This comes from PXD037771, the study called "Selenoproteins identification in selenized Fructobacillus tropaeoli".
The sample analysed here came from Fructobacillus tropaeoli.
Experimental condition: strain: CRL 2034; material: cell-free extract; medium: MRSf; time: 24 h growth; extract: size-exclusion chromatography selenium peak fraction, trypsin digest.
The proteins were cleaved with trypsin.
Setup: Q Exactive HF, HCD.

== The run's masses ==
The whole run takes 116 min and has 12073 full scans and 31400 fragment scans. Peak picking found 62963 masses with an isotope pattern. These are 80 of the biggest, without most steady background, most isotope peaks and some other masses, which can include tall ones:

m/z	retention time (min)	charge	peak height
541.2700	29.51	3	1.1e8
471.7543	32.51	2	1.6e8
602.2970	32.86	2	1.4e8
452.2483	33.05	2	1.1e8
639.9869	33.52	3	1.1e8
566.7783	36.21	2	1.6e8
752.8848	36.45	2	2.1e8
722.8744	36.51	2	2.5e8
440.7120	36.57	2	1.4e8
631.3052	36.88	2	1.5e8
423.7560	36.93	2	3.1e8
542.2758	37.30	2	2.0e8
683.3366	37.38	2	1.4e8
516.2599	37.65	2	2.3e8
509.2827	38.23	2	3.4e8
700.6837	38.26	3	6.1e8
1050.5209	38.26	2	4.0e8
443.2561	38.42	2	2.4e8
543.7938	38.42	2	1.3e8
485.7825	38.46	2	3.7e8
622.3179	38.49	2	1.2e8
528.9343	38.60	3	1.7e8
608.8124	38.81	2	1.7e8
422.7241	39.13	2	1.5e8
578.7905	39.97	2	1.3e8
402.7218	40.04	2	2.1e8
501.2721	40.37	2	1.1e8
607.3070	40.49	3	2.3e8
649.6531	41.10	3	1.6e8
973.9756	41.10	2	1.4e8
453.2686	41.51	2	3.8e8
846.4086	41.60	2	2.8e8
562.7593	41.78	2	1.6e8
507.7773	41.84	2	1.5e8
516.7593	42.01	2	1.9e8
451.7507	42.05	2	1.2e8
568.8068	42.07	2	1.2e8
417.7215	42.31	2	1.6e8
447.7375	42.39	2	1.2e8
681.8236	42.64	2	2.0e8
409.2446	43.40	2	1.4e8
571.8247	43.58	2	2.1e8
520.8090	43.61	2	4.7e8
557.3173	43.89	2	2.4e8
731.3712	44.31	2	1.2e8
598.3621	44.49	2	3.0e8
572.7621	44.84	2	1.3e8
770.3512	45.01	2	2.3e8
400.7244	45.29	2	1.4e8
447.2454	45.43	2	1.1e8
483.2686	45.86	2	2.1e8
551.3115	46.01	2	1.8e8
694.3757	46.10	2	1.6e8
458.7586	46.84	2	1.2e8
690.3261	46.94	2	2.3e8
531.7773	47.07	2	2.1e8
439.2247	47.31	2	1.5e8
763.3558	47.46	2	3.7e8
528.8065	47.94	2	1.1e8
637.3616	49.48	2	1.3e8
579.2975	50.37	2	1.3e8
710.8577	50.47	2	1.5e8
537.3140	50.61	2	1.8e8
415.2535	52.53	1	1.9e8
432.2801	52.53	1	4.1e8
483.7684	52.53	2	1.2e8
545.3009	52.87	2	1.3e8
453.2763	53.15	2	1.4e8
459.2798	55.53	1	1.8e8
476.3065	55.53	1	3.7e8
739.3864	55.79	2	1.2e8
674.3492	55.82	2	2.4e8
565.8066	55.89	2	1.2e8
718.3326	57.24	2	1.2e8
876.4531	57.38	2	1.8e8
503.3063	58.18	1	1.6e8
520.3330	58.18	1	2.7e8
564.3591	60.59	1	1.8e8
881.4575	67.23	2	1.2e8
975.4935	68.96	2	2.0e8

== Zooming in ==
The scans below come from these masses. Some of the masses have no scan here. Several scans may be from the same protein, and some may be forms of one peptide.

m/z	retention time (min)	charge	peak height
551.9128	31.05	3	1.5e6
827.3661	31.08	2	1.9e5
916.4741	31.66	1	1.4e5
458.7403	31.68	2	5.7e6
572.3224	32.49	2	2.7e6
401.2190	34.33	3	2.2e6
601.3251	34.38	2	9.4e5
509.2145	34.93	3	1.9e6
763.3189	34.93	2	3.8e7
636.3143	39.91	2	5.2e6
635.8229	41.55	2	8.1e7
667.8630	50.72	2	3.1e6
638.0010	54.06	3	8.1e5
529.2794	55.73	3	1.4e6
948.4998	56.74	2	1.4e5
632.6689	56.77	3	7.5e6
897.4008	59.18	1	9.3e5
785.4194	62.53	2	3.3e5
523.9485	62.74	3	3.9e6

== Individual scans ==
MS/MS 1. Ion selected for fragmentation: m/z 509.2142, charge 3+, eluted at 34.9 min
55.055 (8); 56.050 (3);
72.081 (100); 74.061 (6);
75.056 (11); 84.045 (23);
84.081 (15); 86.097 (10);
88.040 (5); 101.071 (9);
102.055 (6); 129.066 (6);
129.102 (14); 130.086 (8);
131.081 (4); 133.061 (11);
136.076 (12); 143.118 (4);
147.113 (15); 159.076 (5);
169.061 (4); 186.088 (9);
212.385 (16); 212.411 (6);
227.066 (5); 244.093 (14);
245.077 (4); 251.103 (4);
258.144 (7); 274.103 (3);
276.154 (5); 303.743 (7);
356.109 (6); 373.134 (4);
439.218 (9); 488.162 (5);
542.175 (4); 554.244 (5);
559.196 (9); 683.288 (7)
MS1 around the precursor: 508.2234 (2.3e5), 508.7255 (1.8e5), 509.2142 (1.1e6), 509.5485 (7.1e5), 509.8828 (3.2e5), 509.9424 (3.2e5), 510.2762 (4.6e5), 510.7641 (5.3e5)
Candidate: DQEDAVGQEDYEK [0.99]
Source protein: ATP-binding subunit ClpA (ClpA) (FTRO_0080070, A0A3F3H4L1)
Fragment ions: immonium V (72.081), immonium E-H2O (84.045), immonium K-NH3 (84.081), y1 (147.113), b2 (244.093), y1-H2O (129.102), immonium Y (136.076), immonium Q (101.071), internal-GQ (186.088), y3 (439.218), b5 (559.196), y1-NH3 (130.086), y2-H2O (258.144), y5 (683.288), b3-NH3 (356.109), y1 2+ (74.061), immonium E (102.055), b2-NH3 (227.066), y4 (554.244), b4 (488.162), a1 (88.040), y2 (276.154), b5-NH3 (542.175), internal-ED (245.077), b3 (373.134)

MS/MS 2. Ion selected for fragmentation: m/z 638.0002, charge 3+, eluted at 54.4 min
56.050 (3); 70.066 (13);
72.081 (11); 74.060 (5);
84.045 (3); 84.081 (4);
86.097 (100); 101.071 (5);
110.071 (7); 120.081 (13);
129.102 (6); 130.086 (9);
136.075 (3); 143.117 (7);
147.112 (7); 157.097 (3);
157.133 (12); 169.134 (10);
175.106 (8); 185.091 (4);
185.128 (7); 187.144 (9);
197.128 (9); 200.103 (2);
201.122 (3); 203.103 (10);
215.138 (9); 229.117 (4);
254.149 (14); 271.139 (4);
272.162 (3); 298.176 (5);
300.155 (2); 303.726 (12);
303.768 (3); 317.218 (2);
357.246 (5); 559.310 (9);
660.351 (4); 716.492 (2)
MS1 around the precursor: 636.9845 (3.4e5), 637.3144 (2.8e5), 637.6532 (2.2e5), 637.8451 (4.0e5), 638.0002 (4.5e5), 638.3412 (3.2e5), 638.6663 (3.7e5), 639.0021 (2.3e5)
Candidate: LTGIPVSQM(+15.99)GASDIEHLK [0.60]
Source protein: ATP-binding subunit ClpA (ClpA) (FTRO_0080070, A0A3F3H4L1), if the peptide is right
Fragment ions: immonium L/I (86.097), b3-H2O (254.149), immonium P (70.066), immonium V (72.081), a2 (187.144), b2 (215.138), b2-H2O (197.128), y1-NH3 (130.086), y1 (147.112), immonium H (110.071), y1-H2O (129.102), immonium Q (101.071), y1 2+ (74.060), internal-DI (229.117), immonium K-NH3 (84.081), internal-DI-CO (201.122), immonium E-H2O (84.045), b3 (272.162)

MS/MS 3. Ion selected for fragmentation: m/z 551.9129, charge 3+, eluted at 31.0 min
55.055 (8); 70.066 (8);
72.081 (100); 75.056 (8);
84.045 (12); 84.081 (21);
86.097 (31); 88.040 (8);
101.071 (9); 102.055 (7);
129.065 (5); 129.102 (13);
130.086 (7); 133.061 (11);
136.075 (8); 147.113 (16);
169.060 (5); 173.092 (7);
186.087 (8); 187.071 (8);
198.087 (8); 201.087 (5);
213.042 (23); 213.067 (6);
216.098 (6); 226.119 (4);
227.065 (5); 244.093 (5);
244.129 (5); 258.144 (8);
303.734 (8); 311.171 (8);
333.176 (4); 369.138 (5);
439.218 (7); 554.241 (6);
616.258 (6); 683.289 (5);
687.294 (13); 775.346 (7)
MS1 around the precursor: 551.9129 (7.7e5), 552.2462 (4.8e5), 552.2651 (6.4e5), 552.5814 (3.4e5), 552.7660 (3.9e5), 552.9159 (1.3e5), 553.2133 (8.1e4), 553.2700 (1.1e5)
Compared with scan 1, this peptide measures about 128.10 Da heavier. Recurring here: that scan's y1, y3, y4 and y5. Shifted by that mass: that scan's b4 to 616.258 (b5 here), b5 to 687.294 (b6 here).
Candidate: KDQEDAVGQEDYEK [0.99]
Source protein: ATP-binding subunit ClpA (ClpA) (FTRO_0080070, A0A3F3H4L1)
Fragment ions: immonium V (72.081), immonium K-NH3 (84.081), y1 (147.113), y1-H2O (129.102), b6 (687.294), immonium E-H2O (84.045), immonium Q (101.071), y2-H2O (258.144), immonium D (88.040), immonium Y (136.075), internal-GQ (186.087), internal-DA (187.071), y1-NH3 (130.086), y3 (439.218), immonium E (102.055), internal-DQ-CO (216.098), y4 (554.241), b5 (616.258), y5 (683.289), b2 (244.129), internal-DQ (244.093), b2-H2O (226.119)

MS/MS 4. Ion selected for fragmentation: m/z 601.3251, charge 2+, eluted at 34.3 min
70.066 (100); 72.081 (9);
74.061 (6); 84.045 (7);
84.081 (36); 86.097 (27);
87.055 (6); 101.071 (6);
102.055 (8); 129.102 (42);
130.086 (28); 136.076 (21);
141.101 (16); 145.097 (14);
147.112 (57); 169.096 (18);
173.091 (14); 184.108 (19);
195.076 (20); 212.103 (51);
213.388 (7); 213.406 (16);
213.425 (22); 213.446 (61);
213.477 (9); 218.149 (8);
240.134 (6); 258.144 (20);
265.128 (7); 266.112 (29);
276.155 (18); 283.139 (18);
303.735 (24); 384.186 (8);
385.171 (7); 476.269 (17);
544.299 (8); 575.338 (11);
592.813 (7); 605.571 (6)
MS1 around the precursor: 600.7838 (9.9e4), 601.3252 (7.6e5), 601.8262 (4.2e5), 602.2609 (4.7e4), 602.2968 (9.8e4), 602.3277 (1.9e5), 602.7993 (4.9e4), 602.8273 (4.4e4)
Candidate: NPATDKVSLEK [0.99]
Source protein: ATP-binding subunit ClpA (ClpA) (FTRO_0080070, A0A3F3H4L1)
Fragment ions: immonium P (70.066), y1 (147.112), b2 (212.103), y1-H2O (129.102), immonium K-NH3 (84.081), b3-NH3 (266.112), y1-NH3 (130.086), immonium L/I (86.097), b2-NH3 (195.076), y2-H2O (258.144), a2 (184.108), b3 (283.139), internal-PA (169.096), y2 (276.155), y4 (476.269), internal-PA-CO (141.101), internal-AT (173.091), internal-AT-CO (145.097), y5 (575.338), immonium V (72.081), y10 2+ (544.299), b4 (384.186), immonium E (102.055), b3-H2O (265.128), immonium E-H2O (84.045), internal-PATD (385.171), parent-NH3 2+ (592.813), immonium T (74.061), a1 (87.055)

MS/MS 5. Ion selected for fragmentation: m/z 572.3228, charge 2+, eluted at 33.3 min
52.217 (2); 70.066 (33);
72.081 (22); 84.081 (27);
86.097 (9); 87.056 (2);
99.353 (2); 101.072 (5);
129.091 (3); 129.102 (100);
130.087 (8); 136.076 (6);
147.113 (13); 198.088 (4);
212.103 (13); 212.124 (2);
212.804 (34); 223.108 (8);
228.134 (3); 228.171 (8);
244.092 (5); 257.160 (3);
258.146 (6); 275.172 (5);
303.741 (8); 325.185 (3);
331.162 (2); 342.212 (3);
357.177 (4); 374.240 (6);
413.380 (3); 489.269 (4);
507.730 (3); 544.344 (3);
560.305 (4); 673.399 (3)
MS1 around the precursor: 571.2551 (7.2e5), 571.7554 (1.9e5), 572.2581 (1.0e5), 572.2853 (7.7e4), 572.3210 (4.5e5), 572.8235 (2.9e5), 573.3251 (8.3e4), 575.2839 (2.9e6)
Candidate: VKNEIADVQK [0.99]
Source protein: ATP-binding subunit ClpA (ClpA) (FTRO_0080070, A0A3F3H4L1)
Fragment ions: y1-H2O (129.102), immonium K-NH3 (84.081), immonium V (72.081), y1 (147.113), immonium L/I (86.097), y1-NH3 (130.087), b2 (228.171), y2-NH3 (258.146), y3 (374.240), y2 (275.172), immonium Q (101.072), internal-NEI (357.177), y4 (489.269), y5 (560.305), b3-NH3 (325.185), y2-H2O (257.160), b3 (342.212), immonium N (87.056)

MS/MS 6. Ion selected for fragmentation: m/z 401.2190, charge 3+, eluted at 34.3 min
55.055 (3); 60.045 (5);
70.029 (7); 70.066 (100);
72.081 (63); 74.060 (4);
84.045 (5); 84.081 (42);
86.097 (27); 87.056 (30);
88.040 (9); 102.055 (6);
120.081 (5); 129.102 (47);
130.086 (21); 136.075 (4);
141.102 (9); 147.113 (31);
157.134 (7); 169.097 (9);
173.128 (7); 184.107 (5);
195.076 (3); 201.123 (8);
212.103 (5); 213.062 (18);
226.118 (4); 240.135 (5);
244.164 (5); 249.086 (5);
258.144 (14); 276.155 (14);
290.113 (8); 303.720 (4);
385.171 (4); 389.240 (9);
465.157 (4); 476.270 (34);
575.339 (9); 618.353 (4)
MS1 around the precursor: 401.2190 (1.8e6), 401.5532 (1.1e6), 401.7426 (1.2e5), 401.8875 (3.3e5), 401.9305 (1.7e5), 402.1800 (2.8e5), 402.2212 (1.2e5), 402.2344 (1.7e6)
Same neutral mass as scan 4, in a different charge state and at about the same time. Recurring here: that scan's b2, y1, y2, y4 and y5.
Candidate: NPATDKVSLEK [0.99]
Source protein: ATP-binding subunit ClpA (ClpA) (FTRO_0080070, A0A3F3H4L1)
Fragment ions: immonium P (70.066), immonium V (72.081), y1-H2O (129.102), immonium K-NH3 (84.081), y4 (476.270), y1 (147.113), a1 (87.056), immonium L/I (86.097), y1-NH3 (130.086), y2-H2O (258.144), y2 (276.155), y3 (389.240), internal-PA (169.097), y5 (575.339), internal-PA-CO (141.102), immonium D (88.040), internal-SL (201.123), internal-SL-CO (173.128), immonium E (102.055), immonium E-H2O (84.045), a2 (184.107), immonium S (60.045), b2 (212.103), internal-PATD (385.171), y1 2+ (74.060), b2-NH3 (195.076)

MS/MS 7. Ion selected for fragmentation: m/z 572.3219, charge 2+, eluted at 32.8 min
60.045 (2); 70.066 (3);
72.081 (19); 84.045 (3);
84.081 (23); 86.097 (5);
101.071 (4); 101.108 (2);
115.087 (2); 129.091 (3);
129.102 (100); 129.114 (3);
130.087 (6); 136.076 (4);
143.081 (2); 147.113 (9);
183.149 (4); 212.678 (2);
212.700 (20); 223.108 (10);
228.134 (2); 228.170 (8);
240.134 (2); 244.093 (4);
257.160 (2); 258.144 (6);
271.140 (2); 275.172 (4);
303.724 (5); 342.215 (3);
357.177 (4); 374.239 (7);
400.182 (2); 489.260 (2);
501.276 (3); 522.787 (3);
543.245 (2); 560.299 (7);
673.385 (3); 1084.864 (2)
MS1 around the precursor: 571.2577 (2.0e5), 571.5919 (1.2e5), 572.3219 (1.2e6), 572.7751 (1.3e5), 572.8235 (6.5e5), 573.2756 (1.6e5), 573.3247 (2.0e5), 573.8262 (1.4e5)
Same precursor as scan 5 and at about the same time. The peaks in common include scan 5's b2, b3, y1, y2, y3, y4 and y5.
Candidate: VKNEIADVQK [0.99]
Source protein: ATP-binding subunit ClpA (ClpA) (FTRO_0080070, A0A3F3H4L1)
Fragment ions: y1-H2O (129.102), immonium K-NH3 (84.081), immonium V (72.081), y1 (147.113), b2 (228.170), y5 (560.299), y3 (374.239), y2-NH3 (258.144), y1-NH3 (130.087), immonium L/I (86.097), immonium Q (101.071), y2 (275.172), internal-NEI (357.177), immonium E-H2O (84.045), y9 2+ (522.787), b3 (342.215), y6 (673.385), y4 (489.260), immonium K (101.108), y2-H2O (257.160)

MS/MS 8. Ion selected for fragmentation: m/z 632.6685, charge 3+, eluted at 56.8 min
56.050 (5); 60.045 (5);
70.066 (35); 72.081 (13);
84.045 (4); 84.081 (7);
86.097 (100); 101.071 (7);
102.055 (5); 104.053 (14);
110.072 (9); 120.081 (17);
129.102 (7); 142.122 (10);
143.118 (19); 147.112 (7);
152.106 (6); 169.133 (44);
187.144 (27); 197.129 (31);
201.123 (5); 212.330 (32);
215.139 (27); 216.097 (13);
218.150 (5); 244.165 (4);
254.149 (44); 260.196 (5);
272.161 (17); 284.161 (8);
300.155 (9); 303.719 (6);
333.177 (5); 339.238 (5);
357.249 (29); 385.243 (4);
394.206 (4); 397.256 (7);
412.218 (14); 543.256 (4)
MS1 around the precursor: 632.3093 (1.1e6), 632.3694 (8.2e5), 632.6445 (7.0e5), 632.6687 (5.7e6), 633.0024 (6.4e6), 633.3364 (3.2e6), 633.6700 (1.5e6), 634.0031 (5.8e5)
Candidate: LTGIPVSQMGASDIEHLK [0.90]
Source protein: ATP-binding subunit ClpA (ClpA) (FTRO_0080070, A0A3F3H4L1)
Fragment ions: immonium L/I (86.097), b3-H2O (254.149), immonium P (70.066), b2-H2O (197.129), a4 (357.249), b2 (215.139), a2 (187.144), b3 (272.161), immonium M (104.053), y7-H2O 2+ (412.218), immonium V (72.081), internal-SQ (216.097), immonium H (110.072), internal-PVS (284.161), immonium K-NH3 (84.081), immonium Q (101.071), y1 (147.112), y3 (397.256), y1-H2O (129.102), y2 (260.196), immonium S (60.045), immonium E (102.055), b4 (385.243), a3 (244.165), internal-PVSQM (543.256), immonium E-H2O (84.045)

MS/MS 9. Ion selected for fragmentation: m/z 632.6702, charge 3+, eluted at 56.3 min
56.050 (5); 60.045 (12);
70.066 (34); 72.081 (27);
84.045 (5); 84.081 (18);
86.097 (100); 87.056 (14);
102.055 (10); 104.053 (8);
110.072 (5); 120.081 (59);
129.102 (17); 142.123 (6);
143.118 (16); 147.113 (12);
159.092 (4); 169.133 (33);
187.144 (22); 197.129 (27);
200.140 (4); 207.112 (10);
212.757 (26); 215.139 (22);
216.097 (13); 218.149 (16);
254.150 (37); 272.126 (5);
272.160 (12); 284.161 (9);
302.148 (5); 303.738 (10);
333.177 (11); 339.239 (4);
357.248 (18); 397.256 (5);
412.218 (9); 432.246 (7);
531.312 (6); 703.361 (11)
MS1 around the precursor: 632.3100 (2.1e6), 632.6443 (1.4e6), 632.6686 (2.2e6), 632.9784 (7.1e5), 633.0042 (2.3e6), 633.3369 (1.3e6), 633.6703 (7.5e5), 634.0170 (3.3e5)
The same precursor as scan 8 and at about the same time. The peaks in common include that scan's b2, b3, y1 and y3.
Candidate: LTGIPVSQMGASDIEHLK [0.60]
Source protein: ATP-binding subunit ClpA (ClpA) (FTRO_0080070, A0A3F3H4L1), if the peptide is right
Fragment ions: immonium L/I (86.097), b3-H2O (254.150), immonium P (70.066), b2-H2O (197.129), immonium V (72.081), b2 (215.139), a2 (187.144), immonium K-NH3 (84.081), y1-H2O (129.102), internal-SQ (216.097), b3 (272.160), immonium S (60.045), y1 (147.113), immonium E (102.055), internal-PVS (284.161), y7-H2O 2+ (412.218), immonium M (104.053), immonium H (110.072), immonium E-H2O (84.045), y3 (397.256)
Further peaks fit a co-eluting peptide: KAWESLSFNEGDVVDAK, 3+, precursor 632.31. Ions: b2 (200.140), y2 (218.149), y3 (333.177), y4 (432.246), y5 (531.312), y7 (703.361)

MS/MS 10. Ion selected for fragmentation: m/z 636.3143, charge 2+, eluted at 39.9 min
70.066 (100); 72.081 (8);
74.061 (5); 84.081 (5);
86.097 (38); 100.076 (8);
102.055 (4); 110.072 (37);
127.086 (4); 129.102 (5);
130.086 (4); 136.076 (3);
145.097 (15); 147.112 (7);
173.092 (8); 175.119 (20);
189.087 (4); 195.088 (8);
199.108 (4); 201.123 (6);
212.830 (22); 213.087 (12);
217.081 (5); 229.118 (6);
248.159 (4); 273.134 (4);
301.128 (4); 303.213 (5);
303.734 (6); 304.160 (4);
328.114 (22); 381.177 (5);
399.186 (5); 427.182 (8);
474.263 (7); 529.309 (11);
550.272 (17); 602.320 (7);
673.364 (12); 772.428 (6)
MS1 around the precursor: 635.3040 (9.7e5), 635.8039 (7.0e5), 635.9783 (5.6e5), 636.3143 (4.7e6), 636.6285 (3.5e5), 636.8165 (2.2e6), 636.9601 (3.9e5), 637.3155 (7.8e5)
Candidate: ATPN(+0.98)DVAQAVER [0.95]
Source protein: ATP-binding subunit ClpA (ClpA) (FTRO_0080070, A0A3F3H4L1)
Fragment ions: immonium P (70.066), internal-PN(+0.98)D (328.114), y1 (175.119), y10 2+ (550.272), a2 (145.097), internal-PN(+0.98) (213.087), y6 (673.364), immonium V (72.081), internal-PN(+0.98)DV (427.182), b2 (173.092), y5 (602.320), y4 (474.263), internal-VE-CO (201.123), internal-VE (229.118), y7 (772.428), immonium T (74.061), y2 (304.160), immonium E (102.055), internal-TP (199.108)

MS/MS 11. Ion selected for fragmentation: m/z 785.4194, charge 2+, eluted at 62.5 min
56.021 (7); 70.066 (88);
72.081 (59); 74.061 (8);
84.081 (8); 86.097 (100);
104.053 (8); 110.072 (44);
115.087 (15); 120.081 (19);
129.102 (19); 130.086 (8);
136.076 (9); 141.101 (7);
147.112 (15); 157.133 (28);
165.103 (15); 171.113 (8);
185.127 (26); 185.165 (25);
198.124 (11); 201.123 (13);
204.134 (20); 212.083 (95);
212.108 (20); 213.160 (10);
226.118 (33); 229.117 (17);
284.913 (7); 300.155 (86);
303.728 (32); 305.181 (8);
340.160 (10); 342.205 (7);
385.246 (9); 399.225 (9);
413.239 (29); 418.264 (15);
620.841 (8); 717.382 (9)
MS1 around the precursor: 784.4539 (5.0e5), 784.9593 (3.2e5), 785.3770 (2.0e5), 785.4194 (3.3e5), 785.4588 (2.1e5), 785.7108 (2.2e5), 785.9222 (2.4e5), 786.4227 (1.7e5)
Candidate: AIDLIDMTAAHLSAK [0.90]
Source protein: ATP-binding subunit ClpA (ClpA) (FTRO_0080070, A0A3F3H4L1)
Fragment ions: immonium L/I (86.097), b3 (300.155), immonium H (110.072), b4 (413.239), a2 (157.133), b2 (185.127), y1-H2O (129.102), y4 (418.264), y1 (147.112), y2-NH3 (201.123), a4 (385.246), immonium K-NH3 (84.081), y1-NH3 (130.086), immonium M (104.053), y3 (305.181), immonium T (74.061)

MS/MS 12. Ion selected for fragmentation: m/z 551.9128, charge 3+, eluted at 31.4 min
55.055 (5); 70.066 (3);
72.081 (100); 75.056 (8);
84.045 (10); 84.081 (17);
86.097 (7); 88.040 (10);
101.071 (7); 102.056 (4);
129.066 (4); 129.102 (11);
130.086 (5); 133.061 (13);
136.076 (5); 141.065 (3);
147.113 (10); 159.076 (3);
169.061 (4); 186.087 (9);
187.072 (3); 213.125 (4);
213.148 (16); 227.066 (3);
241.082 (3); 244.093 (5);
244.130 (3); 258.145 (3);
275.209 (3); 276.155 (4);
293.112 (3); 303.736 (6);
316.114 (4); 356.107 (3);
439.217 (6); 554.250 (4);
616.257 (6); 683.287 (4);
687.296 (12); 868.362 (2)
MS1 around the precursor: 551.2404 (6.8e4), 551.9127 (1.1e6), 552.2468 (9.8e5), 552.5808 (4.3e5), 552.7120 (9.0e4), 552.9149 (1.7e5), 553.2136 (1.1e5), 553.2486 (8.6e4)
Same precursor as scan 3 and at about the same time. Recurring here: scan 3's b2, b5, b6, y1, y3, y4 and y5.
Candidate: KDQEDAVGQEDYEK [0.99]
Source protein: ATP-binding subunit ClpA (ClpA) (FTRO_0080070, A0A3F3H4L1)
Fragment ions: immonium V (72.081), immonium K-NH3 (84.081), b6 (687.296), y1-H2O (129.102), y1 (147.113), immonium E-H2O (84.045), immonium D (88.040), internal-GQ (186.087), immonium Q (101.071), b5 (616.257), y3 (439.217), immonium Y (136.076), internal-DQ (244.093), y1-NH3 (130.086), y4 (554.250), immonium E (102.056), y5 (683.287), internal-EDA (316.114), y2 (276.155), internal-YE (293.112), y2-H2O (258.145), b2 (244.130), internal-DA (187.072), internal-DA-CO (159.076), y7 (868.362)

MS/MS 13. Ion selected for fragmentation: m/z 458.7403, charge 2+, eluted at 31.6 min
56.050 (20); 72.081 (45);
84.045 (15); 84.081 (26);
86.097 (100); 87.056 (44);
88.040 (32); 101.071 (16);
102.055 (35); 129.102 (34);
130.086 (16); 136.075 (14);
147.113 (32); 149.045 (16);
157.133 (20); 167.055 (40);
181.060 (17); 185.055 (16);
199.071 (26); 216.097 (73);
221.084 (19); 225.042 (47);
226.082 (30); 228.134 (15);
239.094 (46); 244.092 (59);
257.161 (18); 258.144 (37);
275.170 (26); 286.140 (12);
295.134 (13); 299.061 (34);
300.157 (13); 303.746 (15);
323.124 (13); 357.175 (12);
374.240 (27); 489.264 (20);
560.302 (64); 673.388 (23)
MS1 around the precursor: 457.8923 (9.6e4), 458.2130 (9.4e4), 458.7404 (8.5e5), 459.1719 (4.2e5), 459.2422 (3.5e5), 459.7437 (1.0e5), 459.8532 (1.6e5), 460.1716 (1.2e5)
Against scan 7, the neutral mass is about 227.16 Da lighter. Recurring here: scan 7's y1, y2, y3, y4, y5 and y6.
Candidate: NEIADVQK [0.99]
Source protein: ATP-binding subunit ClpA (ClpA) (FTRO_0080070, A0A3F3H4L1)
Fragment ions: immonium L/I (86.097), a2 (216.097), y5 (560.302), b2 (244.092), immonium V (72.081), a1 (87.056), y2-NH3 (258.144), immonium E (102.055), y1-H2O (129.102), immonium D (88.040), y1 (147.113), b2-H2O (226.082), y3 (374.240), immonium K-NH3 (84.081), y2 (275.170), y6 (673.388), y4 (489.264), y2-H2O (257.161), immonium Q (101.071), y1-NH3 (130.086), internal-VQ (228.134), immonium E-H2O (84.045), internal-IAD (300.157), internal-ADV (286.140), b3 (357.175)

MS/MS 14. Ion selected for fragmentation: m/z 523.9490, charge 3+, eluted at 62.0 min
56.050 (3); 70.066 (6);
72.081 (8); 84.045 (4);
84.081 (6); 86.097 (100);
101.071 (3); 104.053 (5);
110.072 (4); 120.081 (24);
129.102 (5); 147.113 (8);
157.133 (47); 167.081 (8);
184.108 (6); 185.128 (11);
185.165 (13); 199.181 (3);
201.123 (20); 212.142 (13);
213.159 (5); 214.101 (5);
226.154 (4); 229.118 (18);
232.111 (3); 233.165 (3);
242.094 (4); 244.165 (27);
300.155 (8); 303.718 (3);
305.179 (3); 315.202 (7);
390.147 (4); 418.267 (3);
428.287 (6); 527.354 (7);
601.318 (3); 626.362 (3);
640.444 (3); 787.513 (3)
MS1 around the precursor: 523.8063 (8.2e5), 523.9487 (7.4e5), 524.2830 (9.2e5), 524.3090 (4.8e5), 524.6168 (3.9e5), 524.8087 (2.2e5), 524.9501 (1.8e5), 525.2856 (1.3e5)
The same neutral mass as scan 11, at another charge. Recurring here: that scan's b2, b3, y1, y3 and y4.
Candidate: AIDLIDMTAAHLSAK [0.90]
Source protein: ATP-binding subunit ClpA (ClpA) (FTRO_0080070, A0A3F3H4L1)
Fragment ions: immonium L/I (86.097), a2 (157.133), y2-NH3 (201.123), internal-ID (229.118), b2 (185.128), b3 (300.155), y1 (147.113), immonium K-NH3 (84.081), y1-H2O (129.102), immonium M (104.053), immonium H (110.072), y3 (305.179), y4 (418.267), y6 (626.362)

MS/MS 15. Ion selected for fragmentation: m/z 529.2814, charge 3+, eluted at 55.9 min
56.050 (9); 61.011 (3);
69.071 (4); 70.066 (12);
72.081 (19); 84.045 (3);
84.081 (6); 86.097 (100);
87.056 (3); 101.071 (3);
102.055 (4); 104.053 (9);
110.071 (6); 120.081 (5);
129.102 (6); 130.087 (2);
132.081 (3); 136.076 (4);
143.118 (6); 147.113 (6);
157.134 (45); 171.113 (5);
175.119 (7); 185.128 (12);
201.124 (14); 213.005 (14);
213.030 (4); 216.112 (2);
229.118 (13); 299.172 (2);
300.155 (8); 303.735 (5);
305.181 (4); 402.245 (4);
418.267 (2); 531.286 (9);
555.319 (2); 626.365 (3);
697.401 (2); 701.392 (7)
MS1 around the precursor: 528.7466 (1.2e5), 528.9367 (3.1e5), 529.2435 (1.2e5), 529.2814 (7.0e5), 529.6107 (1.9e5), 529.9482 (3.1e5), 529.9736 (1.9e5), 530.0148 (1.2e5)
Compared with scan 14, the neutral mass is about 16.00 Da heavier. The peaks in common include scan 14's b2, b3, y1, y3, y4 and y6.
Candidate: AIDLIDM(+15.99)TAAHLSAK [0.99]
Source protein: ATP-binding subunit ClpA (ClpA) (FTRO_0080070, A0A3F3H4L1)
Fragment ions: immonium L/I (86.097), a2 (157.134), y2-NH3 (201.124), internal-ID (229.118), b2 (185.128), immonium M (104.053), b3 (300.155), y1 (147.113), immonium H (110.071), y1-H2O (129.102), immonium K-NH3 (84.081), y3 (305.181), y6 (626.365), y1-NH3 (130.087), y5 (555.319), y7 (697.401), y4 (418.267)

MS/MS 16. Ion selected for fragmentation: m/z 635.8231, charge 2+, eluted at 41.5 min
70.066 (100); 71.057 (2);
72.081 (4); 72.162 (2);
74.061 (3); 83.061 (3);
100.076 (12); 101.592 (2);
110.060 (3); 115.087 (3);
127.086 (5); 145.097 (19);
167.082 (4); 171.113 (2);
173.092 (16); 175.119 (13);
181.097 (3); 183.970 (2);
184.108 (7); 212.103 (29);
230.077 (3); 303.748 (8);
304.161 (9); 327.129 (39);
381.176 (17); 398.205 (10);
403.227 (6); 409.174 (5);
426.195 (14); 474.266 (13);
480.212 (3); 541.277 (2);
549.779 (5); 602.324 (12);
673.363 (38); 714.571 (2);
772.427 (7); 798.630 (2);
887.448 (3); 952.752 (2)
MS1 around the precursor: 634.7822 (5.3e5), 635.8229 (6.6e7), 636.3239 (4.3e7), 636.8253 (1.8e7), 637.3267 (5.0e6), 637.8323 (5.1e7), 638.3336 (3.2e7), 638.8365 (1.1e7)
Compared with scan 10, this peptide measures about 0.98 Da lighter. The peaks in common include that scan's b2, y1, y2, y4, y5, y6 and y7. Shifted by that mass, divided by the ion's charge: that scan's y10 2+ to 549.779.
Candidate: ATPNDVAQAVER [0.99]
Source protein: ATP-binding subunit ClpA (ClpA) (FTRO_0080070, A0A3F3H4L1)
Fragment ions: immonium P (70.066), internal-PND (327.129), y6 (673.363), internal-PN (212.103), a2 (145.097), b2 (173.092), internal-PNDV (426.195), y4 (474.266), y1 (175.119), y5 (602.324), y2 (304.161), y7 (772.427), internal-PN-CO (184.108), y3 (403.227), y10 2+ (549.779), immonium V (72.081), y8 (887.448), internal-ND (230.077), immonium T (74.061), internal-VA (171.113)

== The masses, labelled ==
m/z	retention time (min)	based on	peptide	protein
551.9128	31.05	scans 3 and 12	KDQEDAVGQEDYEK	ATP-binding subunit ClpA (ClpA) (A0A3F3H4L1)
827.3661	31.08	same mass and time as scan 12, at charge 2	KDQEDAVGQEDYEK	ATP-binding subunit ClpA (ClpA) (A0A3F3H4L1)
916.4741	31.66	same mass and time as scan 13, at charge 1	NEIADVQK	ATP-binding subunit ClpA (ClpA) (A0A3F3H4L1)
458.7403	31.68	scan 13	NEIADVQK	ATP-binding subunit ClpA (ClpA) (A0A3F3H4L1)
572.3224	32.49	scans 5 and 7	VKNEIADVQK	ATP-binding subunit ClpA (ClpA) (A0A3F3H4L1)
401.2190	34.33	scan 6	NPATDKVSLEK	ATP-binding subunit ClpA (ClpA) (A0A3F3H4L1)
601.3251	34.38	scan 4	NPATDKVSLEK	ATP-binding subunit ClpA (ClpA) (A0A3F3H4L1)
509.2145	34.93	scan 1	DQEDAVGQEDYEK	ATP-binding subunit ClpA (ClpA) (A0A3F3H4L1)
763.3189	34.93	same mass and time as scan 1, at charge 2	DQEDAVGQEDYEK	ATP-binding subunit ClpA (ClpA) (A0A3F3H4L1)
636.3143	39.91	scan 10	ATPN(+0.98)DVAQAVER	ATP-binding subunit ClpA (ClpA) (A0A3F3H4L1)
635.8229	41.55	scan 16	ATPNDVAQAVER	ATP-binding subunit ClpA (ClpA) (A0A3F3H4L1)
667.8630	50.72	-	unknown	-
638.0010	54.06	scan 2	LTGIPVSQM(+15.99)GASDIEHLK (uncertain)	ATP-binding subunit ClpA (ClpA) (A0A3F3H4L1), if the peptide is right
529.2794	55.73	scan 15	AIDLIDM(+15.99)TAAHLSAK	ATP-binding subunit ClpA (ClpA) (A0A3F3H4L1)
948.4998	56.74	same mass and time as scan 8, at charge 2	LTGIPVSQMGASDIEHLK	ATP-binding subunit ClpA (ClpA) (A0A3F3H4L1)
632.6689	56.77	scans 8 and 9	LTGIPVSQMGASDIEHLK	ATP-binding subunit ClpA (ClpA) (A0A3F3H4L1)
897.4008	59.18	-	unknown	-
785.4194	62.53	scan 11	AIDLIDMTAAHLSAK	ATP-binding subunit ClpA (ClpA) (A0A3F3H4L1)
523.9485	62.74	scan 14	AIDLIDMTAAHLSAK	ATP-binding subunit ClpA (ClpA) (A0A3F3H4L1)

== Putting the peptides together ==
- Scans 1, 3, 4, 5, 6, 7, 8, 10, 11, 12, 13, 14, 15 and 16: 8 peptides of ATP-binding subunit ClpA (ClpA) (FTRO_0080070, A0A3F3H4L1). These scans cover residues 318-343, 350-363, 367-376 and 389-418 of its 720 residues. Scans 2 and 9 may belong here too.